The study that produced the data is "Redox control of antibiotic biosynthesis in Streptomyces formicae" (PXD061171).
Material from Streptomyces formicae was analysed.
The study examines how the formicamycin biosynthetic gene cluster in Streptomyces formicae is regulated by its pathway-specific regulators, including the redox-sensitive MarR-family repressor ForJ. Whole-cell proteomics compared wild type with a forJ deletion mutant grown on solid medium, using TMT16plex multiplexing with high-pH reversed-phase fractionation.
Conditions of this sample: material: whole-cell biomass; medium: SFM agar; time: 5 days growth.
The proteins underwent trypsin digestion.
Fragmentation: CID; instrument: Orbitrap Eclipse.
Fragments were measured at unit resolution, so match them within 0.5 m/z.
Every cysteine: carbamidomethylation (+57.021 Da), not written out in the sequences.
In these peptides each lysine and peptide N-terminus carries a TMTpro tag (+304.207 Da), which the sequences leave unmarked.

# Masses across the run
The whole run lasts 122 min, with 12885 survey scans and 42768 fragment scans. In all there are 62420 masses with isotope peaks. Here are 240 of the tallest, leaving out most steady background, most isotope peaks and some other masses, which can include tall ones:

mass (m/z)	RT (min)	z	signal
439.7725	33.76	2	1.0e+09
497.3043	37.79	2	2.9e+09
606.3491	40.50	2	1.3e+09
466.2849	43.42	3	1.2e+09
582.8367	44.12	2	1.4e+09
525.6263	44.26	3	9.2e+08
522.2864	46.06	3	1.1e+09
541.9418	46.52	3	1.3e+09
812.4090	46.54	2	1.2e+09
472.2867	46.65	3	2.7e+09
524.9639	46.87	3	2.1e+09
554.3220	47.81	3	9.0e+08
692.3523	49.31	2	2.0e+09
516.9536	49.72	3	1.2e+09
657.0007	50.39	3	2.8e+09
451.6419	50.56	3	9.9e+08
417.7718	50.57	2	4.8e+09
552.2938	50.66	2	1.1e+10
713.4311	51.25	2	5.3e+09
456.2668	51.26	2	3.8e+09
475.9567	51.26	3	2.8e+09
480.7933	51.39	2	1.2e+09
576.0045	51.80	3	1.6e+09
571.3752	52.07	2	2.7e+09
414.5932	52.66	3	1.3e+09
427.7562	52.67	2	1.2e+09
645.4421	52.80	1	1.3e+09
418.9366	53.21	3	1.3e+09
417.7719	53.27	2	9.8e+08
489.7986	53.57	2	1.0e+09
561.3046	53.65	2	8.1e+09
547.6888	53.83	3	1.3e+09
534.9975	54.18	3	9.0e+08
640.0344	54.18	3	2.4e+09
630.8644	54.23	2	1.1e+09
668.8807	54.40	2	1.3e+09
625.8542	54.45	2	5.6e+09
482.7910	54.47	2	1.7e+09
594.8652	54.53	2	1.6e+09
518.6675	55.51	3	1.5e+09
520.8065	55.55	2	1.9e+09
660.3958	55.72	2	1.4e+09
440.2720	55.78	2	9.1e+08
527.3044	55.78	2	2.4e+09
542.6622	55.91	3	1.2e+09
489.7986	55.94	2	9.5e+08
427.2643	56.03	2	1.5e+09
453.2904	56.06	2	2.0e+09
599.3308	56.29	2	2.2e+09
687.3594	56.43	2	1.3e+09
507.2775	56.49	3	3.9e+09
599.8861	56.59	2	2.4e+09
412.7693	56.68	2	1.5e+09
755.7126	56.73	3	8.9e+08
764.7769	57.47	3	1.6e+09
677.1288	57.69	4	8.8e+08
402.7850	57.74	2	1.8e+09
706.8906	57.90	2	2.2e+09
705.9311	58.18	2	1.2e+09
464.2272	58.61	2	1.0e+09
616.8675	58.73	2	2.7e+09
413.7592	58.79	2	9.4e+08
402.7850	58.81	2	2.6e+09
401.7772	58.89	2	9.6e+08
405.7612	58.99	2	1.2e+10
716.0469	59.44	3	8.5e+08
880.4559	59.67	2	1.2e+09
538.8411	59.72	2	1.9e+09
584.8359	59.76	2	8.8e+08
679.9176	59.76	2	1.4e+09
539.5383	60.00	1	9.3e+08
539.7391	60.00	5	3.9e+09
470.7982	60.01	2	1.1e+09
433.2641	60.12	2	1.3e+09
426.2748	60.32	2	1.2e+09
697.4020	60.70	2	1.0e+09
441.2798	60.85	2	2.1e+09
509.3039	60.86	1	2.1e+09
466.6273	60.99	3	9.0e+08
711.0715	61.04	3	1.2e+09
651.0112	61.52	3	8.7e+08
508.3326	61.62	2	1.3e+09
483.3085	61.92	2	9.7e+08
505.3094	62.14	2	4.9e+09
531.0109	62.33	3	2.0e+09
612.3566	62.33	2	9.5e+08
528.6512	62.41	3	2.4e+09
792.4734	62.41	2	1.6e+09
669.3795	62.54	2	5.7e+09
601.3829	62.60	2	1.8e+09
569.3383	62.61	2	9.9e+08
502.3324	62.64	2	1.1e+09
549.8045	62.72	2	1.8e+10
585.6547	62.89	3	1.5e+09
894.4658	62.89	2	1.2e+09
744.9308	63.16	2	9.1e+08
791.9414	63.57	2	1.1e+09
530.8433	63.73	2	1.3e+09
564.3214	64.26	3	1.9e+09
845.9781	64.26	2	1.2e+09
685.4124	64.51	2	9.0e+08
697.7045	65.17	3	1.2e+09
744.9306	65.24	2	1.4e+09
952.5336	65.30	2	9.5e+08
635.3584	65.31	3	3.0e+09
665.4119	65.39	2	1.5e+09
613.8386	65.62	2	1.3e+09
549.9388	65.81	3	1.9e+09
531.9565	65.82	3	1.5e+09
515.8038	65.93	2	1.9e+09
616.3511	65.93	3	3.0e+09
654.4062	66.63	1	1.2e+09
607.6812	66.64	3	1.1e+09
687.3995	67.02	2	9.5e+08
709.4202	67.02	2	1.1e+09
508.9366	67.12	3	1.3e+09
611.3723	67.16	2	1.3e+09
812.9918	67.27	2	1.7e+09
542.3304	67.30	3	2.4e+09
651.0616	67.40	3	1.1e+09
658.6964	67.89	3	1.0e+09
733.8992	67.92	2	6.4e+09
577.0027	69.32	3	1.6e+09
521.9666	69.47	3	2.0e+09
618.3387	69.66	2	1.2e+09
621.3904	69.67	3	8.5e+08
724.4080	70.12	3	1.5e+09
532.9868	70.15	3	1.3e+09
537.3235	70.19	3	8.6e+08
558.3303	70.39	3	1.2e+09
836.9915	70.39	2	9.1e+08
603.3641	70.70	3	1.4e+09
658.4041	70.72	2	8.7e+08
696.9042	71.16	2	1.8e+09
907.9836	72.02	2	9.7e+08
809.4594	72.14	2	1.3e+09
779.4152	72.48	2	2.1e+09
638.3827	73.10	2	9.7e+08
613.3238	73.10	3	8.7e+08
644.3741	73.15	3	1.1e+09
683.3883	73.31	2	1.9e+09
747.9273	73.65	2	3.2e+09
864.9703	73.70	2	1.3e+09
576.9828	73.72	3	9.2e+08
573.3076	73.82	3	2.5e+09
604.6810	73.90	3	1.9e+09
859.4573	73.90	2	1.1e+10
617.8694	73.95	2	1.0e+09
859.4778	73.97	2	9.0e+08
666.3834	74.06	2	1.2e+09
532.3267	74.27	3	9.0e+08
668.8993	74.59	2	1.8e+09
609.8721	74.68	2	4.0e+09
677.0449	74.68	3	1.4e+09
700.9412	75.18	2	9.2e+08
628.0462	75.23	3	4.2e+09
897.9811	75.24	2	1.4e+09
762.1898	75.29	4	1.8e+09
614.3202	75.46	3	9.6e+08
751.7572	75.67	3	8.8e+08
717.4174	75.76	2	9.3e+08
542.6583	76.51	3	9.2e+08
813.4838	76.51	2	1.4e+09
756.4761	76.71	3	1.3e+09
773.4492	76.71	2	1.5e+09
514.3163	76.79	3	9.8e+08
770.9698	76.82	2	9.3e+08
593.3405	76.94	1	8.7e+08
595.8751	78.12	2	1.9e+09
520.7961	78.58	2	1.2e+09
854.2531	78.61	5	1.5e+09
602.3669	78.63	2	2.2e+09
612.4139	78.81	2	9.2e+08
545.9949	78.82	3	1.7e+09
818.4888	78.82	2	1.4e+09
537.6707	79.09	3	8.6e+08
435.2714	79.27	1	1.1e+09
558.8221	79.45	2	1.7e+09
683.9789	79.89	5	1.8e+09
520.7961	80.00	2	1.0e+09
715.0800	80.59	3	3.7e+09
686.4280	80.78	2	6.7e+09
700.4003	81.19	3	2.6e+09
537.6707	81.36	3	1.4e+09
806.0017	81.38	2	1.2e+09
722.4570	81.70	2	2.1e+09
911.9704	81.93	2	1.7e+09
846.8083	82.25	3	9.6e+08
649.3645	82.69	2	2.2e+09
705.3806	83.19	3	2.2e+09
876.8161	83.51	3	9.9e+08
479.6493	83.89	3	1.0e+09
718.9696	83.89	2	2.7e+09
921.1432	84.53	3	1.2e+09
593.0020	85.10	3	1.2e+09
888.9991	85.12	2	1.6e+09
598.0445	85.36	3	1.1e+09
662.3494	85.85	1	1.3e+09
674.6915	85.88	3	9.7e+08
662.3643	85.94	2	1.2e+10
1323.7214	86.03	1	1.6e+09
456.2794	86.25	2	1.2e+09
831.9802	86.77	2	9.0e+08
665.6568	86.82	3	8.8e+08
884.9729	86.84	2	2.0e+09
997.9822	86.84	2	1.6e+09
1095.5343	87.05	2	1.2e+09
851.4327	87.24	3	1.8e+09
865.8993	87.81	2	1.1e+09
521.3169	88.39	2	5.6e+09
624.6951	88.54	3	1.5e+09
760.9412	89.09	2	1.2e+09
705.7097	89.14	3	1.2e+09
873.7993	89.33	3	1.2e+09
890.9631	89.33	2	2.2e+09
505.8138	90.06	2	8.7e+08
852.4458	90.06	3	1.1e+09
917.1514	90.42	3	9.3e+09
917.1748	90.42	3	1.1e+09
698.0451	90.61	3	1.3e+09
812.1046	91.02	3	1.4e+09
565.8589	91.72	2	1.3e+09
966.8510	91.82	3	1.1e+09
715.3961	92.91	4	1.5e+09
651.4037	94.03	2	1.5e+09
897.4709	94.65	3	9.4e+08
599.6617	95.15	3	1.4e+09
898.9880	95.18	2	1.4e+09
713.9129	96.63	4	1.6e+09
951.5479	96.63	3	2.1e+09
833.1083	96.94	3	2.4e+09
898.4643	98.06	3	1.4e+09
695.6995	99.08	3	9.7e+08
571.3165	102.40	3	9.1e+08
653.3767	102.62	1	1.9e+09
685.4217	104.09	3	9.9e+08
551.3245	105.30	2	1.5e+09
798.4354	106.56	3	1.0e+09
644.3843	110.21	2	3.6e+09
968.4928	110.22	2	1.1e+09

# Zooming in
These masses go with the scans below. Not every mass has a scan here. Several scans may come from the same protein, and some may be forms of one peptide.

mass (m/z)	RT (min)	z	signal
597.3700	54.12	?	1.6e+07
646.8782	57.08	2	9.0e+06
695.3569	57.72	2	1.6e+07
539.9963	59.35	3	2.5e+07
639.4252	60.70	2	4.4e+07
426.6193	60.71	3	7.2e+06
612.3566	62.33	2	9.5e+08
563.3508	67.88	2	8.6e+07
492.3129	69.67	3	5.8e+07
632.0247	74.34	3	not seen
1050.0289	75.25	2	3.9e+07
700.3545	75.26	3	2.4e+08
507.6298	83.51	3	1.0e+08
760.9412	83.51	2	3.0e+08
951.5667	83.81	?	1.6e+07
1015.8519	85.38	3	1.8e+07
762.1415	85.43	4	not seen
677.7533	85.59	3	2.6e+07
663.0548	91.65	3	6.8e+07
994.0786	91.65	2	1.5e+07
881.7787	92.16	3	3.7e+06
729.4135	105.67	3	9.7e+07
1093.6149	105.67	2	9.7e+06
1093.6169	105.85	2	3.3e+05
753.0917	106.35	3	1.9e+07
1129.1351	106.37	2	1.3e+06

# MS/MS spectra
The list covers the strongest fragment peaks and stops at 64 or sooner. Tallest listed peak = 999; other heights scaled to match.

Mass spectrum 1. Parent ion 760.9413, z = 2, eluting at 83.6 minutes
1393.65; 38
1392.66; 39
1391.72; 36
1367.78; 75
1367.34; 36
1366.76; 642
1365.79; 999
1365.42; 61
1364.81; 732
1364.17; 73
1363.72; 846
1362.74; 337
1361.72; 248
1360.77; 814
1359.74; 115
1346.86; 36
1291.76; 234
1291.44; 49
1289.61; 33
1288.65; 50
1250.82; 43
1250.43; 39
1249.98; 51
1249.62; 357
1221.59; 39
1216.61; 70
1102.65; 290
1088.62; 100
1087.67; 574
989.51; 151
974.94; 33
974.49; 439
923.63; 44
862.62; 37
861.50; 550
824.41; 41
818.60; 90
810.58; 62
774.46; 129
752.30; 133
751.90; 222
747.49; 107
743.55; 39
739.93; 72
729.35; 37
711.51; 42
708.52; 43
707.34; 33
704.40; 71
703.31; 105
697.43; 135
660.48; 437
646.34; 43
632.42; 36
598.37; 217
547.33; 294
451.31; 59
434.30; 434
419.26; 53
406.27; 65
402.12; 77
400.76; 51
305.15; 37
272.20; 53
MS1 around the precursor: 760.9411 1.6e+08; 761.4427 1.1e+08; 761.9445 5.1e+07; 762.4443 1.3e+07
Labelled peaks:
mz,ion
272.20,y2
419.26,y3
646.34,y6
703.31,y7
774.46,y8
861.50,y9
974.49,y10
1087.67,y11
434.30,b1
547.33,b2
660.48,b3
747.49,b4
818.60,b5
989.51,b8
1102.65,b9
1249.62,b10
1346.86,b11
729.35,b4-H2O
406.27,a1
632.42,a3
751.90,precursor-H2O++
862.62,y9 iso1
1088.62,y11 iso1
Rank 1: ELLSAGGGIFPR (almost certain, 99%)

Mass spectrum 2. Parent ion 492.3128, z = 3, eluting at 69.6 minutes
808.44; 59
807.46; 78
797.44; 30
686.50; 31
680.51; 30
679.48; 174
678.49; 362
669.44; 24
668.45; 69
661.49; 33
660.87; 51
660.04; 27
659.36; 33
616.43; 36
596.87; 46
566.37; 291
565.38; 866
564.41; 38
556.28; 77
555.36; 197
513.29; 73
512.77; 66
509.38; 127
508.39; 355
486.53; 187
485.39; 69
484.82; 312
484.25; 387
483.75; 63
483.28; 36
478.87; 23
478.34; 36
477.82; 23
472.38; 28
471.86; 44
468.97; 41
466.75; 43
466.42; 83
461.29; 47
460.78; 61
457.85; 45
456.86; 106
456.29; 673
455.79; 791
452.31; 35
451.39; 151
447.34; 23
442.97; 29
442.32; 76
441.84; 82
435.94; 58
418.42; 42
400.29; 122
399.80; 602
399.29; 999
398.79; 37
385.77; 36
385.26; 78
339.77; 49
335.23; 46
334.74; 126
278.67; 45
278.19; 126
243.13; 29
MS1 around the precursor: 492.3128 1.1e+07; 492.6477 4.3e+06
Labelled peaks:
mz,ion
451.39,y1
508.39,y2
565.38,y3
678.49,y4
339.77,y4++
807.46,y5
460.78,y6++
418.42,b1
555.36,b2
278.19,b2++
668.45,b3
334.74,b3++
797.44,b4
399.29,b4++
455.79,b5++
484.25,b6++
486.53,precursor-H2O+++
452.31,y1 iso1
509.38,y2 iso1
556.28,b2 iso1
566.37,y3 iso1
669.44,b3 iso1
679.48,y4 iso1
Rank 1: LHLELGGK (almost certain, 99%)

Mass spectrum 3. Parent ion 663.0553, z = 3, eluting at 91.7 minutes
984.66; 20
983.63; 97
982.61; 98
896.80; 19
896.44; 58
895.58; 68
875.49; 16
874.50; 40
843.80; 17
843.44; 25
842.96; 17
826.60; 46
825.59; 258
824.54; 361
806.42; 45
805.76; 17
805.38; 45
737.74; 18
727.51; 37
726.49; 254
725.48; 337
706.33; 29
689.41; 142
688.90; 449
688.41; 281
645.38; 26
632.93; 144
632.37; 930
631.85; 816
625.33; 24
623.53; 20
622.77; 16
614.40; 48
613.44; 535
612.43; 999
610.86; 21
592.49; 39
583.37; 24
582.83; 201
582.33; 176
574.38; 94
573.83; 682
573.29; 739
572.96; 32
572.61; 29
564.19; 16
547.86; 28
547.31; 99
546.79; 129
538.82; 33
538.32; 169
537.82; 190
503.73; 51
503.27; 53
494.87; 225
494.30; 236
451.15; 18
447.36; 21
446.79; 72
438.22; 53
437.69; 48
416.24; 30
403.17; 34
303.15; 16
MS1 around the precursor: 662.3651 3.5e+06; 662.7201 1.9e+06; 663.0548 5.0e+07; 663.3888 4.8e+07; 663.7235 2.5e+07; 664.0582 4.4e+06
Labelled peaks:
mz,ion
416.24,y3
612.43,y5
725.48,y6
824.54,y7
895.58,y8
982.61,y9
706.33,b4
805.38,b5
546.79,b8++
582.33,b9++
631.85,b10++
874.50,b6-H2O
537.82,b8-H2O++
573.29,b9-H2O++
688.41,b11++ or b4-H2O
613.44,y5 iso1
875.49,b6-H2O iso1
Rank 1: SGEQVSLSAVLPVLQR (almost certain, 99%)

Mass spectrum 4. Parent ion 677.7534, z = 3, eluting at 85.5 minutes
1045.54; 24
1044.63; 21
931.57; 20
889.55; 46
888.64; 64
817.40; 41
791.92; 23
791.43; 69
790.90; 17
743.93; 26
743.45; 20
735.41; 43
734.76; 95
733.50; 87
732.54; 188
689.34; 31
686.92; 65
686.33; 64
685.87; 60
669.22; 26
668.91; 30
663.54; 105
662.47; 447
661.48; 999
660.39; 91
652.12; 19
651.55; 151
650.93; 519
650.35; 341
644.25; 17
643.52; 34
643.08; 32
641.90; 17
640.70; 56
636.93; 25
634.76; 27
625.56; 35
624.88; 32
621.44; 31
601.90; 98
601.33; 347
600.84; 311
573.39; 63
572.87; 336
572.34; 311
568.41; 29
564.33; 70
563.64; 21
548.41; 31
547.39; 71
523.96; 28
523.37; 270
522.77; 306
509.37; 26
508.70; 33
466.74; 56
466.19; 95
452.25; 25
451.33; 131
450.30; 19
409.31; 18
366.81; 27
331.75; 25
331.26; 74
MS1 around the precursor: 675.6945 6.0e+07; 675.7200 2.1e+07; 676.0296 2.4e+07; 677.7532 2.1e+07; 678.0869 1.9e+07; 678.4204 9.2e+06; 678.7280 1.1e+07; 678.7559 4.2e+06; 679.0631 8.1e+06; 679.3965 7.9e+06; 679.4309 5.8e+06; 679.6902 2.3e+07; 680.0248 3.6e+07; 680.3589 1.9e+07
Labelled peaks:
mz,ion
451.33,y1
564.33,y2
661.48,y3
331.26,y3++
732.54,y4
366.81,y4++
888.64,y6
689.34,b4
817.40,b5
931.57,b6
466.19,b6++
1044.63,b7
522.77,b7++
601.33,b9++
650.35,b10++
734.76,b12++
547.39,y2-NH3
572.34,b8++ or b3-H2O
452.25,y1 iso1
548.41,y2-NH3 iso1
662.47,y3 iso1
733.50,y4 iso1
889.55,y6 iso1
Rank 1: DVAVQNLVGVAPLK (almost certain, 99%)

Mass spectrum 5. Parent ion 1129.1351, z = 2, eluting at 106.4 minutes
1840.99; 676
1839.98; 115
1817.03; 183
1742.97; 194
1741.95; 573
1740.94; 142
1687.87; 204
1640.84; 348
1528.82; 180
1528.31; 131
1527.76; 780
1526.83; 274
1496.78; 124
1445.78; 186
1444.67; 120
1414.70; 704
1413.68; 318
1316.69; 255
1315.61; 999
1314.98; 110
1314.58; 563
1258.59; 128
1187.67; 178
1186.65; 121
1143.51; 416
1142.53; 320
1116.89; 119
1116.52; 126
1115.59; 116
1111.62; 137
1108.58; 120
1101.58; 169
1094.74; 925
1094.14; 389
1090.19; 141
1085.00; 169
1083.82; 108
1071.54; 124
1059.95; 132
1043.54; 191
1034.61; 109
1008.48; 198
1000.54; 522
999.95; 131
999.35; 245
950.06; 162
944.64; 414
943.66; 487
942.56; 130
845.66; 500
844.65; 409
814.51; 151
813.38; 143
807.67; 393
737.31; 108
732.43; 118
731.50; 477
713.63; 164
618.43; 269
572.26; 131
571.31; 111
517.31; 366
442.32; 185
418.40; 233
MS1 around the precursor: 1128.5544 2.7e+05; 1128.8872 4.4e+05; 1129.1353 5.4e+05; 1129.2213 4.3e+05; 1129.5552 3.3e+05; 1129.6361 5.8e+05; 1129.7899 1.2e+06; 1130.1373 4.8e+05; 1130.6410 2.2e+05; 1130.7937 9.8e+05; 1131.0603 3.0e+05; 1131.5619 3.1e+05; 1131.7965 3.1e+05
Labelled peaks:
mz,ion
442.32,y4
571.31,y5
813.38,y7
942.56,y8
1071.54,y9
1142.53,y10
572.26,y10++
1314.58,y12
1413.68,y13
1526.83,y14
1740.94,y16
1839.98,y17
418.40,b1
517.31,b2
618.43,b3
731.50,b4
844.65,b5
943.66,b6
1000.54,b7
1115.59,b8
1186.65,b9
1444.67,b11
713.63,b4-H2O
732.43,b4 iso1
Rank 1: LVTILVGDAEEIEEPVRA (almost certain, 99%)

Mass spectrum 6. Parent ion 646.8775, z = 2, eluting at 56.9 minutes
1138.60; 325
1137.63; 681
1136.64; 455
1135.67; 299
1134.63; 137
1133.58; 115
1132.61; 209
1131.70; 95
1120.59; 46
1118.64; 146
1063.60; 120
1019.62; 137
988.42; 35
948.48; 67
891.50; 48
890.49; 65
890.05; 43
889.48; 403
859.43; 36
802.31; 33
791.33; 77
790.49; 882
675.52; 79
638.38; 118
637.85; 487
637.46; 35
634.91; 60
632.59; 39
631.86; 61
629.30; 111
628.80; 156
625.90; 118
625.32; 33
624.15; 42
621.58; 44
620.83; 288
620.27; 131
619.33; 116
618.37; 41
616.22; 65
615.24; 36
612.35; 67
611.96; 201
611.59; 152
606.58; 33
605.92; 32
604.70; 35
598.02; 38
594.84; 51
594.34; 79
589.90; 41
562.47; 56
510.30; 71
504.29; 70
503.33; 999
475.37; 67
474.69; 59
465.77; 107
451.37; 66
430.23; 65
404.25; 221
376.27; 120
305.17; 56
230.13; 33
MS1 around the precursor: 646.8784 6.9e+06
Labelled peaks:
mz,ion
503.33,y5
618.37,y6
889.48,y9
404.25,b1
562.47,b3
675.52,b4
790.49,b5
948.48,b7
1019.62,b8
1118.64,b9
859.43,b6-H2O
376.27,a1
637.85,precursor-H2O++
504.29,y5 iso1
791.33,b5 iso1
Rank 1: VSAIDSAAVR (almost certain, 99%)

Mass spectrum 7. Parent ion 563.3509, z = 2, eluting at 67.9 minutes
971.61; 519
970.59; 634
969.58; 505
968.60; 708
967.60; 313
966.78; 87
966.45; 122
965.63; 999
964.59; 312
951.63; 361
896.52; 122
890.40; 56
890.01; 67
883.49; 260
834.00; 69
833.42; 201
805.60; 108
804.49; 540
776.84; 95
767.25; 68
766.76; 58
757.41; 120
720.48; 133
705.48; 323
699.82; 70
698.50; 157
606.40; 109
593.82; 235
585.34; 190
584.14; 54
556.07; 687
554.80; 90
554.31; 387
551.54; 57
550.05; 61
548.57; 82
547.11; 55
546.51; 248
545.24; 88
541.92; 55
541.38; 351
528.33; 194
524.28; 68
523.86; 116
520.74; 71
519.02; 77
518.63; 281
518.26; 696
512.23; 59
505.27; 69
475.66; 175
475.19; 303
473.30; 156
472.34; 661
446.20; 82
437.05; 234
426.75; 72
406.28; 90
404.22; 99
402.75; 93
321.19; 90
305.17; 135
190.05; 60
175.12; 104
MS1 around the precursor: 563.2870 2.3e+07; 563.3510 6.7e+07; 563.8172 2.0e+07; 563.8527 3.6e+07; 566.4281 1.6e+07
Labelled peaks:
mz,ion
175.12,y1
720.48,y6
406.28,b1
505.27,b2
606.40,b3
705.48,b4
804.49,b5
951.63,b6
305.17,y2-NH3
404.22,y3-NH3
554.31,precursor-H2O++
805.60,b5 iso1
Rank 1: TVTVVFR (highly likely, 90%)

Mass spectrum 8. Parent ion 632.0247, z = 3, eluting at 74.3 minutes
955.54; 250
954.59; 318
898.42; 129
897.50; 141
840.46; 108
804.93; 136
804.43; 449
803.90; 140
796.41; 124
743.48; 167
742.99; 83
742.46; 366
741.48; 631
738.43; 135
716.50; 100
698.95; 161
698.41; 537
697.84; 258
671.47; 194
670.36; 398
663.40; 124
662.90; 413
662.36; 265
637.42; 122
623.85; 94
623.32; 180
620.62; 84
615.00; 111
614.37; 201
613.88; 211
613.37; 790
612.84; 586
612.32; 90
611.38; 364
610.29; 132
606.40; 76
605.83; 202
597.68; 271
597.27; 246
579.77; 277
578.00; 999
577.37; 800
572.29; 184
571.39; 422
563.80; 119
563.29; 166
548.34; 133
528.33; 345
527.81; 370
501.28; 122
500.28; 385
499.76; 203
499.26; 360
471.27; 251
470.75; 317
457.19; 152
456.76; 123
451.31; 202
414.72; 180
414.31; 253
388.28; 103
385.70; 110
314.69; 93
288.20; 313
Labelled peaks:
mz,ion
288.20,y2
500.28,y4
571.39,y5
670.36,y6
741.48,y7
840.46,y8
897.50,y9
954.59,y10
314.69,b2++
385.70,b4++
414.31,b5++
470.75,b6++
499.26,b7++
527.81,b8++
577.37,b9++
612.84,b10++
662.36,b11++
697.84,b12++
804.43,b14++
501.28,y4 iso1
572.29,y5 iso1
742.46,y7 iso1
Rank 1: WHAAGLGGVAVAPDLR (almost certain, 99%)

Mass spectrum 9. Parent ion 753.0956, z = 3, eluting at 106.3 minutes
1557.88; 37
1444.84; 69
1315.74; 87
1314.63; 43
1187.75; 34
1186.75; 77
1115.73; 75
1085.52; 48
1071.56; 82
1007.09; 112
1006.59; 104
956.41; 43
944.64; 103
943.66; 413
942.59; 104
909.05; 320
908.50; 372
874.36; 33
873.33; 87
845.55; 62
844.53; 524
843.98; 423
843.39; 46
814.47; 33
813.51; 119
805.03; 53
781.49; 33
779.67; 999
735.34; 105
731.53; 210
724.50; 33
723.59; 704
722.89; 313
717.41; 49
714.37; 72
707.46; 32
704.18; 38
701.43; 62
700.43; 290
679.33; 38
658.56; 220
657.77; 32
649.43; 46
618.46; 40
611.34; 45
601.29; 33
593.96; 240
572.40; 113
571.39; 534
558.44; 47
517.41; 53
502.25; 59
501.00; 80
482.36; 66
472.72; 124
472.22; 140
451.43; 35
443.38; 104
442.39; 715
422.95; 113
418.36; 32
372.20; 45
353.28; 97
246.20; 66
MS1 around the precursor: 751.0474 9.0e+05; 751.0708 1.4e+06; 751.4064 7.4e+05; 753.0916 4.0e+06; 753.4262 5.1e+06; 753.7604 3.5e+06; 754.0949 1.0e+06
Same neutral mass as scan 5, in a different charge state and at about the same time. Recurring here: scan 5's b9, b11, y4, y5, y7, y8, y9 and y12.
Labelled peaks:
mz,ion
246.20,y2
442.39,y4
571.39,y5
700.43,y6
813.51,y7
942.59,y8
1071.56,y9
1314.63,y12
657.77,y12++
707.46,y13++
418.36,b1
517.41,b2
618.46,b3
731.53,b4
422.95,b5++
943.66,b6
1115.73,b8
1186.75,b9
593.96,b9++
1315.74,b10
658.56,b10++
1444.84,b11
722.89,b11++
1557.88,b12
779.67,b12++
843.98,b13++
908.50,b14++
1006.59,b16++
443.38,y4 iso1
572.40,y5 iso1
701.43,y6 iso1
814.47,y7 iso1
944.64,b6 iso1
1187.75,b9 iso1
Rank 1: LVTILVGDAEEIEEPVRA (highly likely, 90%)

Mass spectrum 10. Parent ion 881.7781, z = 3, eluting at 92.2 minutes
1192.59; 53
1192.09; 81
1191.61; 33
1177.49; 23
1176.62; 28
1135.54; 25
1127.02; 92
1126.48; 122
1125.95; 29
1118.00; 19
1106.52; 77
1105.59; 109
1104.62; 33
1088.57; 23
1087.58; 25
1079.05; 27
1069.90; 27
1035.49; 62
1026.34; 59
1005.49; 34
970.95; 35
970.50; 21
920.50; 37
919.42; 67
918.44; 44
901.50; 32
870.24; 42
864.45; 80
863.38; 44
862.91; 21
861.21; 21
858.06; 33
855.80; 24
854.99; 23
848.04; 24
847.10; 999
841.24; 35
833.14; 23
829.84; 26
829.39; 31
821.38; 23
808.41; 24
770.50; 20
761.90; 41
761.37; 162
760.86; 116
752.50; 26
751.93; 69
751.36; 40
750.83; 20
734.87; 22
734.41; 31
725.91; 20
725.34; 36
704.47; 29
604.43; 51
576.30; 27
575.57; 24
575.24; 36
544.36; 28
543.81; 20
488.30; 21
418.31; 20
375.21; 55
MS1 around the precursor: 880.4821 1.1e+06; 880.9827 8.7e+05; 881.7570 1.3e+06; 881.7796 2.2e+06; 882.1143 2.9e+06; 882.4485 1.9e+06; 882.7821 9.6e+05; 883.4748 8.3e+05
Labelled peaks:
mz,ion
375.21,y3
488.30,y4
575.24,y5
919.42,y8
1176.62,y10
918.44,b6
1005.49,b7
1104.62,b8
1192.09,b19++
829.39,b5-H2O
760.86,b12-H2O++
1105.59,y9 or y20++
1126.48,b18-H2O++ or b18-NH3++
920.50,y8 iso1
1177.49,y10 iso1
Rank 1: EELNGASVDFTAWNTESILSR (almost certain, 99%)

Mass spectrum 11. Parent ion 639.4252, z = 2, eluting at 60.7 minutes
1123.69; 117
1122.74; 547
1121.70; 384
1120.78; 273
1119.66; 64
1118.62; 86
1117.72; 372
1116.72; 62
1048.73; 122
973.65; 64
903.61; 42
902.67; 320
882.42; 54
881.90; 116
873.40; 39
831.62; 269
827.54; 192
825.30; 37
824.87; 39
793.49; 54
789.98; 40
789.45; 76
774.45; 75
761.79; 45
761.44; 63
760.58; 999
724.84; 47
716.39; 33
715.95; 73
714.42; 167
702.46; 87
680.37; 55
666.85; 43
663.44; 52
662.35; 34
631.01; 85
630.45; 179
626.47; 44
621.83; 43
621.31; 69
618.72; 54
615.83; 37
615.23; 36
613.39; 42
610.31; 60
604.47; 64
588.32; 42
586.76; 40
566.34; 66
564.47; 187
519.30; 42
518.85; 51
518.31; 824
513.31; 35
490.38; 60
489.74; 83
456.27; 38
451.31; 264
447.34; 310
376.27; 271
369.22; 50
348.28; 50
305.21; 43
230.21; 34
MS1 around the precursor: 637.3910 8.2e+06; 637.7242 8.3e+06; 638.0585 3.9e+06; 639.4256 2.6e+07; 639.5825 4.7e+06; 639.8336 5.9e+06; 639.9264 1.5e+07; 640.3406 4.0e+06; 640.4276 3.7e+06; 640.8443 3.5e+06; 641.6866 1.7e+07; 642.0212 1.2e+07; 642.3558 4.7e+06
Labelled peaks:
mz,ion
451.31,y1
564.47,y2
663.44,y3
760.58,y4
831.62,y5
902.67,y6
376.27,b1
447.34,b2
518.31,b3
714.42,b5
827.54,b6
348.28,a1
490.38,a3
630.45,precursor-H2O++
761.44,y4 iso1
903.61,y6 iso1
Rank 1: AAAPVLK (almost certain, 98%)

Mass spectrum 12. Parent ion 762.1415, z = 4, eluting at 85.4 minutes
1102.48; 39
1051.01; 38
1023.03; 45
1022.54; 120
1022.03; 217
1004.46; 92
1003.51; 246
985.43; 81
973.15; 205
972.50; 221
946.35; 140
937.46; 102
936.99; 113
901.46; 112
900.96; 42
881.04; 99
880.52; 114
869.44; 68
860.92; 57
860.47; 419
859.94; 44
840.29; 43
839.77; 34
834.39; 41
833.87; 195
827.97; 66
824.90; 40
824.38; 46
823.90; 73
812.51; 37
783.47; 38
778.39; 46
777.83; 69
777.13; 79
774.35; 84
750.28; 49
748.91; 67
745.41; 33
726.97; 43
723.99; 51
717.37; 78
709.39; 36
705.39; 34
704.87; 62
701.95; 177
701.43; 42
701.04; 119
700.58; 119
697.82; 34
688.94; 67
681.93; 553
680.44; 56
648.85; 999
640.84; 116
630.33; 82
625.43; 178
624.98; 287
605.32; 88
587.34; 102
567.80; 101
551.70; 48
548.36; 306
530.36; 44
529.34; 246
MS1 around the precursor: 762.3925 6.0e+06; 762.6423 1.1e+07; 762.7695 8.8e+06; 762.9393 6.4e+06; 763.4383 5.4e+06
Labelled peaks:
mz,ion
529.34,y4
630.33,y5
717.37,y6
774.35,y7
946.35,y9
1003.51,y10
587.34,y12++
700.58,y14++
880.52,b14++
936.99,b15++
972.50,b16++
1022.03,b17++
985.43,y10-H2O
530.36,y4 iso1
1004.46,y10 iso1
Rank 1: EDLYAAHAALTADILAVGN(deam)GGSTPEQR (highly likely, 85%); none of these (less likely, 15%)

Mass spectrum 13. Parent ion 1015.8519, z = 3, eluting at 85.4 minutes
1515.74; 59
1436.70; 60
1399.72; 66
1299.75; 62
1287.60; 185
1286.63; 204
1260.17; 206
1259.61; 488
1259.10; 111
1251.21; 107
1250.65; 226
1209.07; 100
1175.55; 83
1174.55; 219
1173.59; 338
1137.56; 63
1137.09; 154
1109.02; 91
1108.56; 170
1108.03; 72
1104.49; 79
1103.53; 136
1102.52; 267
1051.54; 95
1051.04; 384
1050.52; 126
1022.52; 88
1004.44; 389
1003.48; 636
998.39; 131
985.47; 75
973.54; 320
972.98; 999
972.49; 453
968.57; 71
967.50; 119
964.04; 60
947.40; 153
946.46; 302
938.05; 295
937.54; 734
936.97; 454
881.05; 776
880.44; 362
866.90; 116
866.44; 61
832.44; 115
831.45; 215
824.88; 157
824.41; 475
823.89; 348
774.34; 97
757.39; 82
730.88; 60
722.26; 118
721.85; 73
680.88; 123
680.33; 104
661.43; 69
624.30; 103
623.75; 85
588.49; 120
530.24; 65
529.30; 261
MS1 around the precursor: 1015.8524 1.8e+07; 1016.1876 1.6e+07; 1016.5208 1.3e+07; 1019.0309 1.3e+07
The same neutral mass as scan 12, at another charge and at about the same time. Shared peaks include that scan's b14++, b15++, b16++, b17++, y4, y7, y9 and y10.
Labelled peaks:
mz,ion
529.30,y4
774.34,y7
831.45,y8
946.46,y9
1003.48,y10
1102.52,y11
1173.59,y12
1286.63,y13
1399.72,y14
967.50,b6
588.49,b8++
624.30,b9++
680.33,b10++
730.88,b11++
824.41,b13++
880.44,b14++
936.97,b15++
972.98,b16++
1022.52,b17++
1051.04,b18++
1108.56,b19++
1137.09,b20++
1209.07,b22++
1259.61,b23++
1436.70,b26++
985.47,y10-H2O
530.24,y4 iso1
832.44,y8 iso1
947.40,y9 iso1
968.57,b6 iso1
1004.44,y10 iso1
1103.53,y11 iso1
1174.55,y12 iso1
1287.60,y13 iso1
Rank 1: EDLYAAHAALTADILAVGN(deam)GGSTPEQR (almost certain, 98%)

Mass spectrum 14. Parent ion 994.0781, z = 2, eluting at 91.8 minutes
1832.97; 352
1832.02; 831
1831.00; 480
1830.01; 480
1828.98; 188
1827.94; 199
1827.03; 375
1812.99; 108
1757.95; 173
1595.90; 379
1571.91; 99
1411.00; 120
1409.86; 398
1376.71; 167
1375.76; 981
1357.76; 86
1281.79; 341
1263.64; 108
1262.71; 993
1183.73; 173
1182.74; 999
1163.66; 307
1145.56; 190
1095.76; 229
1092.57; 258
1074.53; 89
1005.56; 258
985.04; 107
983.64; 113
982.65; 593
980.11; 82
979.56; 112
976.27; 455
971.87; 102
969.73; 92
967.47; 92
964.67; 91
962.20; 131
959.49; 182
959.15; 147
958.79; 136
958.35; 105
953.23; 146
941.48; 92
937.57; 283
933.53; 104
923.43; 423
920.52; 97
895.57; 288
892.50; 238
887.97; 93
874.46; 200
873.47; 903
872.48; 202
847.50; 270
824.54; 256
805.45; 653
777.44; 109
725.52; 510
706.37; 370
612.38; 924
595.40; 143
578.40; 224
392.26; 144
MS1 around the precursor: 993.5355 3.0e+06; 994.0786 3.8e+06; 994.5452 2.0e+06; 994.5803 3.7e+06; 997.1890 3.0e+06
The same neutral mass as scan 3, in a different charge state and at about the same time. Shared peaks include that scan's b4, b5, y5, y6, y7, y8 and y9.
Labelled peaks:
mz,ion
612.38,y5
725.52,y6
824.54,y7
895.57,y8
982.65,y9
1095.76,y10
1182.74,y11
1281.79,y12
1409.86,y13
1595.90,y15
392.26,b1
578.40,b3
706.37,b4
805.45,b5
892.50,b6
1005.56,b7
1092.57,b8
1163.66,b9
1262.71,b10
1375.76,b11
1571.91,b13
1812.99,b15
595.40,y5-NH3
964.67,y9-H2O
1074.53,b8-H2O
1145.56,b9-H2O
1357.76,b11-H2O
777.44,a5
985.04,precursor-H2O++
983.64,y9 iso1
1183.73,y11 iso1
1263.64,b10 iso1
1376.71,b11 iso1
1411.00,y13 iso1
Rank 1: SGEQVSLSAVLPVLQR (almost certain, 99%)

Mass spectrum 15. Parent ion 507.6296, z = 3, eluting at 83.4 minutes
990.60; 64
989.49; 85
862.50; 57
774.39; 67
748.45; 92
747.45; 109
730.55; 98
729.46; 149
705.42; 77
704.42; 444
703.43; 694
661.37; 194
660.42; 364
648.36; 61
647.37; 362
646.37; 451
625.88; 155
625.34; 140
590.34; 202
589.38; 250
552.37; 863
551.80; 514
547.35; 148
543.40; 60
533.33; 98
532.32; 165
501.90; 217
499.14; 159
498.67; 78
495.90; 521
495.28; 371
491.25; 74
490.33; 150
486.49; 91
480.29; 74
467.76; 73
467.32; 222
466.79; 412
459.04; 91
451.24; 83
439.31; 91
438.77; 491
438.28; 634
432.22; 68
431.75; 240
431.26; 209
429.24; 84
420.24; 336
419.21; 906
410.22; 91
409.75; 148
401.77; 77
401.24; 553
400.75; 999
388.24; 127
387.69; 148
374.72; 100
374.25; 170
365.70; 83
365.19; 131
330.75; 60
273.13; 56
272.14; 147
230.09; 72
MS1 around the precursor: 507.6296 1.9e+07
Same neutral mass as scan 1, at another charge and at about the same time. Shared peaks include that scan's b3, b4, b8, y2, y3, y6, y7 and y8.
Labelled peaks:
mz,ion
272.14,y2
419.21,y3
532.32,y4
589.38,y5
646.37,y6
703.43,y7
774.39,y8
387.69,y8++
431.26,y9++
547.35,b2
660.42,b3
330.75,b3++
747.45,b4
438.28,b6++
466.79,b7++
989.49,b8
495.28,b8++
551.80,b9++
625.34,b10++
401.24,y3-H2O
729.46,b4-H2O
429.24,b6-H2O++
486.49,b8-H2O++
501.90,precursor-H2O+++
420.24,y3 iso1
661.37,b3 iso1
990.60,b8 iso1
Rank 1: ELLSAGGGIFPR (almost certain, 99%)

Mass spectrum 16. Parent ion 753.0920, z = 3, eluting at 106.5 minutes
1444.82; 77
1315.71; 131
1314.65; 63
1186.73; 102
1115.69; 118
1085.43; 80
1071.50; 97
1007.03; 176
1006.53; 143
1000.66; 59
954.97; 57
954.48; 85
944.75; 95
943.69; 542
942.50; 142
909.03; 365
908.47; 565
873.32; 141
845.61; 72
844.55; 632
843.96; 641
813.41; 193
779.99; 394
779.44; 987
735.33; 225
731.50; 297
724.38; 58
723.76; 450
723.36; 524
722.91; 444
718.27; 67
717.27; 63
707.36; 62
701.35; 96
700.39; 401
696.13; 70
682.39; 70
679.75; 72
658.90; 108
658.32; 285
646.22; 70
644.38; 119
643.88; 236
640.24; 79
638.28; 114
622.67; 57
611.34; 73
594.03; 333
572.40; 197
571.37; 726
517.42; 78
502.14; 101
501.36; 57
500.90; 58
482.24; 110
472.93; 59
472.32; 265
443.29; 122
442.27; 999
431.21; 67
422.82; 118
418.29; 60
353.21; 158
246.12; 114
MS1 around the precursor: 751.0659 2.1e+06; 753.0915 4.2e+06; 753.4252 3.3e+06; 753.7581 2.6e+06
The same neutral mass as scan 5, in a different charge state and at about the same time. Recurring here: scan 5's b9, b11, y4, y5, y7, y8, y9 and y12.
Labelled peaks:
mz,ion
246.12,y2
442.27,y4
571.37,y5
700.39,y6
813.41,y7
942.50,y8
1071.50,y9
1314.65,y12
707.36,y13++
418.29,b1
517.42,b2
731.50,b4
844.55,b5
422.82,b5++
943.69,b6
1000.66,b7
500.90,b7++
1115.69,b8
1186.73,b9
594.03,b9++
1315.71,b10
1444.82,b11
723.36,b11++
779.44,b12++
843.96,b13++
908.47,b14++
1007.03,b16++
682.39,y6-H2O
443.29,y4 iso1
572.40,y5 iso1
701.35,y6 iso1
845.61,b5 iso1
944.75,b6 iso1
Rank 1: LVTILVGDAEEIEEPVRA (almost certain, 99%)

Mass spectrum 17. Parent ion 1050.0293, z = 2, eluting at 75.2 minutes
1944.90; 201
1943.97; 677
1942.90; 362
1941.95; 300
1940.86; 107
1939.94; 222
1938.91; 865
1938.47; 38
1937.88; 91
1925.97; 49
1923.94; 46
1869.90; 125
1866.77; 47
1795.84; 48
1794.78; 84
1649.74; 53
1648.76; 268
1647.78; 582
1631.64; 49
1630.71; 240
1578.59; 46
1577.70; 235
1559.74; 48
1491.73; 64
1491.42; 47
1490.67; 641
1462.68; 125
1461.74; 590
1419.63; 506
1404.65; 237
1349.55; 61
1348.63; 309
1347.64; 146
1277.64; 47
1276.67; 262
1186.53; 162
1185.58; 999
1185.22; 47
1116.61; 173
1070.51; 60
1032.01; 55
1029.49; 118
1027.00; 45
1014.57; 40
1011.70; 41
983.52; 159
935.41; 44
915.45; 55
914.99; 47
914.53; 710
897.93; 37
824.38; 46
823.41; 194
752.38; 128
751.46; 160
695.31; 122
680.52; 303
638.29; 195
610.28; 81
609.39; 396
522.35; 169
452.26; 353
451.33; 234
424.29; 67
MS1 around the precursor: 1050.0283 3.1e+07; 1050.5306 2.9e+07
Labelled peaks:
mz,ion
451.33,y1
522.35,y2
609.39,y3
680.52,y4
751.46,y5
914.53,y6
1029.49,y7
1116.61,y8
1276.67,y9
1347.64,y10
1404.65,y11
1461.74,y12
1647.78,y13
452.26,b1
638.29,b2
695.31,b3
752.38,b4
823.41,b5
983.52,b6
1070.51,b7
1185.58,b8
1348.63,b9
1419.63,b10
1490.67,b11
1577.70,b12
1648.76,b13
1559.74,b12-H2O
424.29,a1
1630.71,b13-H2O or y13-NH3
1186.53,b8 iso1
1277.64,y9 iso1
1349.55,b9 iso1
1462.68,y12 iso1
1578.59,b12 iso1
1649.74,b13 iso1
Rank 1: FWGGACSDYAASAK (almost certain, 99%)

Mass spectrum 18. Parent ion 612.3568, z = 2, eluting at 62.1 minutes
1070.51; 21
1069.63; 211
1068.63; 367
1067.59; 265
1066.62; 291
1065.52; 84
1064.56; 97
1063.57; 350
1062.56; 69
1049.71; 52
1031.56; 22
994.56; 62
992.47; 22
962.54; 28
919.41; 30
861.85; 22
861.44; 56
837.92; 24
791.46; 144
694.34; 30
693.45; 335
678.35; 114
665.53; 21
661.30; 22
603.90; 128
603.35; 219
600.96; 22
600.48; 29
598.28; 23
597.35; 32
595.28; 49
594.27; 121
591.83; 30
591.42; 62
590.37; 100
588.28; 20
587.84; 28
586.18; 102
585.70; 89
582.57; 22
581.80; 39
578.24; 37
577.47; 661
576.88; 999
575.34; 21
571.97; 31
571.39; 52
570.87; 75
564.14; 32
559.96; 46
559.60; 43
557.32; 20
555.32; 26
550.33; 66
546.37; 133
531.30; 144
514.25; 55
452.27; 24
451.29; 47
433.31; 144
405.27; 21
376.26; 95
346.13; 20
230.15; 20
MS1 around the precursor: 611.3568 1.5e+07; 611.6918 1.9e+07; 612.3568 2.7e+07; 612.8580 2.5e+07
Labelled peaks:
mz,ion
531.30,y5
678.35,y6
791.46,y7
433.31,b1
546.37,b2
693.45,b3
861.44,b5
962.54,b6
1049.71,b7
346.13,y3-NH3
514.25,y5-NH3
661.30,y6-NH3
1031.56,b7-H2O
405.27,a1
665.53,a3
603.35,precursor-H2O++
694.34,b3 iso1
Rank 1: QLFPATSR (almost certain, 99%)

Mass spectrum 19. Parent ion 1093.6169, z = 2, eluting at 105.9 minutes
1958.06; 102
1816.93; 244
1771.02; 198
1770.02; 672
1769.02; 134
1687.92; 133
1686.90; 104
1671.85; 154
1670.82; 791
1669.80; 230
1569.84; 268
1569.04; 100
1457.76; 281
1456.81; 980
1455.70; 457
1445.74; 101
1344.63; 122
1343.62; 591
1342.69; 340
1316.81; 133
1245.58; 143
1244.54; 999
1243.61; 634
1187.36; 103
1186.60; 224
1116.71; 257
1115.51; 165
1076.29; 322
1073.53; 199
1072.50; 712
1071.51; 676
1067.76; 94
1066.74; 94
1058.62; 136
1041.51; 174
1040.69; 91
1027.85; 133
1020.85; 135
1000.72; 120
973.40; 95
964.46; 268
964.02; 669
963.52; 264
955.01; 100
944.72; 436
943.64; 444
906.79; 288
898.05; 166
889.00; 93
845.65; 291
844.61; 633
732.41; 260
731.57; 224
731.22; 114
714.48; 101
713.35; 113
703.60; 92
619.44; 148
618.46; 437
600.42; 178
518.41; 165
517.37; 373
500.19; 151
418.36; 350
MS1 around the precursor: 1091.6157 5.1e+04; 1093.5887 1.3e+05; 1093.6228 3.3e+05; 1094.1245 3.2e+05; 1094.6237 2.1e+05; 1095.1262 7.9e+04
Against scan 16, the neutral mass is about 71.03 Da lighter. Recurring here: scan 16's b1, b2, b4, b5, b6 and b7. Moved by the same mass: scan 16's y5 to 500.19 (y4 here), y12 to 1243.61 (y11 here).
Labelled peaks:
mz,ion
500.19,y4
1071.51,y9
1186.60,y10
1243.61,y11
1342.69,y12
1455.70,y13
1669.80,y15
1769.02,y16
418.36,b1
517.37,b2
618.46,b3
731.57,b4
844.61,b5
943.64,b6
1000.72,b7
1686.90,b13
600.42,b3-H2O
703.60,a4
518.41,b2 iso1
619.44,b3 iso1
845.65,b5 iso1
1687.92,b13 iso1
Rank 1: LVTILVGDAEEIEEPVR (almost certain, 99%)

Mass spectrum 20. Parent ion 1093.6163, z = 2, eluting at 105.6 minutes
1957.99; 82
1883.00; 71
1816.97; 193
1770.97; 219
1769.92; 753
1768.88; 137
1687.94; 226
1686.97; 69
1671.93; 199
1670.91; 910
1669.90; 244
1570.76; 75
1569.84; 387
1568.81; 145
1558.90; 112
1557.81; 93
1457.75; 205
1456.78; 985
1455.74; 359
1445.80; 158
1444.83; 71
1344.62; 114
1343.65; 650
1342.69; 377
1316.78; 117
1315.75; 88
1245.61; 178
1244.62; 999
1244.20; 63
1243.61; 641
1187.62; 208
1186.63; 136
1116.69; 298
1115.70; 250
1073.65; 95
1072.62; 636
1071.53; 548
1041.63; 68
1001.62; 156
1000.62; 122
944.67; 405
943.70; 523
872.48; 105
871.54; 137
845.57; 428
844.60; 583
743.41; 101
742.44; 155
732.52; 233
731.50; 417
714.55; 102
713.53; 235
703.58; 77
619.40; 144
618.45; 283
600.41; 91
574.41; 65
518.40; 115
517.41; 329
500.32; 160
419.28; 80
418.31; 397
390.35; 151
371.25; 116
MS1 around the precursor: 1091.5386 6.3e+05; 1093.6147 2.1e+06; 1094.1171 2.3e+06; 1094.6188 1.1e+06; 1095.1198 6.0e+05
Same precursor as scan 19 and at about the same time. The peaks in common include that scan's y4, y9, y10, y11, y12, y13, y15 and y16.
Labelled peaks:
mz,ion
371.25,y3
500.32,y4
742.44,y6
871.54,y7
1071.53,y9
1186.63,y10
1243.61,y11
1342.69,y12
1455.74,y13
1568.81,y14
1669.90,y15
1768.88,y16
418.31,b1
517.41,b2
618.45,b3
731.50,b4
844.60,b5
943.70,b6
1115.70,b8
1315.75,b10
1444.83,b11
1557.81,b12
1686.97,b13
600.41,b3-H2O
713.53,b4-H2O
390.35,a1
703.58,a4
1000.62,b7 or y8
419.28,b1 iso1
518.40,b2 iso1
619.40,b3 iso1
714.55,b4-H2O iso1
732.52,b4 iso1
944.67,b6 iso1
1558.90,b12 iso1
Rank 1: LVTILVGDAEEIEEPVR (almost certain, 99%)

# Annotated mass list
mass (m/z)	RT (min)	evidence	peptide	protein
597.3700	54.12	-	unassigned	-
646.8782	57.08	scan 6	VSAIDSAAVR	Zinc protease (A0A291QHB9)
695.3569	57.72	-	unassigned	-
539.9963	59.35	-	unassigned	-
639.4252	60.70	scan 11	AAAPVLK	Large membrane protein (A0A291Q6P5)
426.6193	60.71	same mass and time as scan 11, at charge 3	AAAPVLK	Large membrane protein (A0A291Q6P5)
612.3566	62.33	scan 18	QLFPATSR	Zinc protease (A0A291QHB9)
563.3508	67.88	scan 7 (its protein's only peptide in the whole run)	TVTVVFR	DUF3558 domain-containing protein (A0A291QD14) (rests on one peptide)
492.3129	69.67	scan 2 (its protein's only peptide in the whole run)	LHLELGGK	Gamma-aminobutyraldehyde dehydrogenase (A0ABY3WG90) (rests on one peptide)
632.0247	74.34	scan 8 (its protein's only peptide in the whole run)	WHAAGLGGVAVAPDLR	N-acetyltransferase domain-containing protein (A0A291Q0F5) (rests on one peptide)
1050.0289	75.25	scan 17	FWGGACSDYAASAK	Large membrane protein (A0A291Q6P5)
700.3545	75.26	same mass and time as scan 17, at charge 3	FWGGACSDYAASAK	Large membrane protein (A0A291Q6P5)
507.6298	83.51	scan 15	ELLSAGGGIFPR	NAD-specific glutamate dehydrogenase, large form (A0A291Q8Z4)
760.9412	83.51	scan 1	ELLSAGGGIFPR	NAD-specific glutamate dehydrogenase, large form (A0A291Q8Z4)
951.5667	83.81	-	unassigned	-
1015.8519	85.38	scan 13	EDLYAAHAALTADILAVGN(deam)GGSTPEQR	NAD-specific glutamate dehydrogenase, large form (A0A291Q8Z4)
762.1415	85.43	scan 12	EDLYAAHAALTADILAVGN(deam)GGSTPEQR	NAD-specific glutamate dehydrogenase, large form (A0A291Q8Z4)
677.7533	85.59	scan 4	DVAVQNLVGVAPLK	Zinc protease (A0A291QHB9)
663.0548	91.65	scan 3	SGEQVSLSAVLPVLQR	NAD-specific glutamate dehydrogenase, large form (A0A291Q8Z4)
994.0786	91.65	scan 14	SGEQVSLSAVLPVLQR	NAD-specific glutamate dehydrogenase, large form (A0A291Q8Z4)
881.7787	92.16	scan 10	EELNGASVDFTAWNTESILSR	NAD-specific glutamate dehydrogenase, large form (A0A291Q8Z4)
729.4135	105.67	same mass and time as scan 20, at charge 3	LVTILVGDAEEIEEPVR	Zinc protease (A0A291QHB9)
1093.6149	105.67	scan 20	LVTILVGDAEEIEEPVR	Zinc protease (A0A291QHB9)
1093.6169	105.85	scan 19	LVTILVGDAEEIEEPVR	Zinc protease (A0A291QHB9)
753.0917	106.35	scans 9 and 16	LVTILVGDAEEIEEPVRA	Zinc protease (A0A291QHB9)
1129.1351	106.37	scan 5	LVTILVGDAEEIEEPVRA	Zinc protease (A0A291QHB9)

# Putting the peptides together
- Scans 1, 3, 10, 12, 13, 14 and 15: 4 peptides of NAD-specific glutamate dehydrogenase, large form (KY5_3163c, A0A291Q8Z4). These scans cover residues 468-488, 603-618, 1078-1089 and 1573-1599 of its 1647 residues.
- Scans 4, 5, 6, 9, 16, 18, 19 and 20: 5 peptides of Zinc protease (KY5_5974, A0A291QHB9). These scans cover residues 169-176, 188-197, 368-381 and 433-450 of its 461 residues.
- Scans 11 and 17: 2 peptides of Large membrane protein (KY5_2145, A0A291Q6P5). These scans cover residues 219-225 and 431-444 of its 497 residues.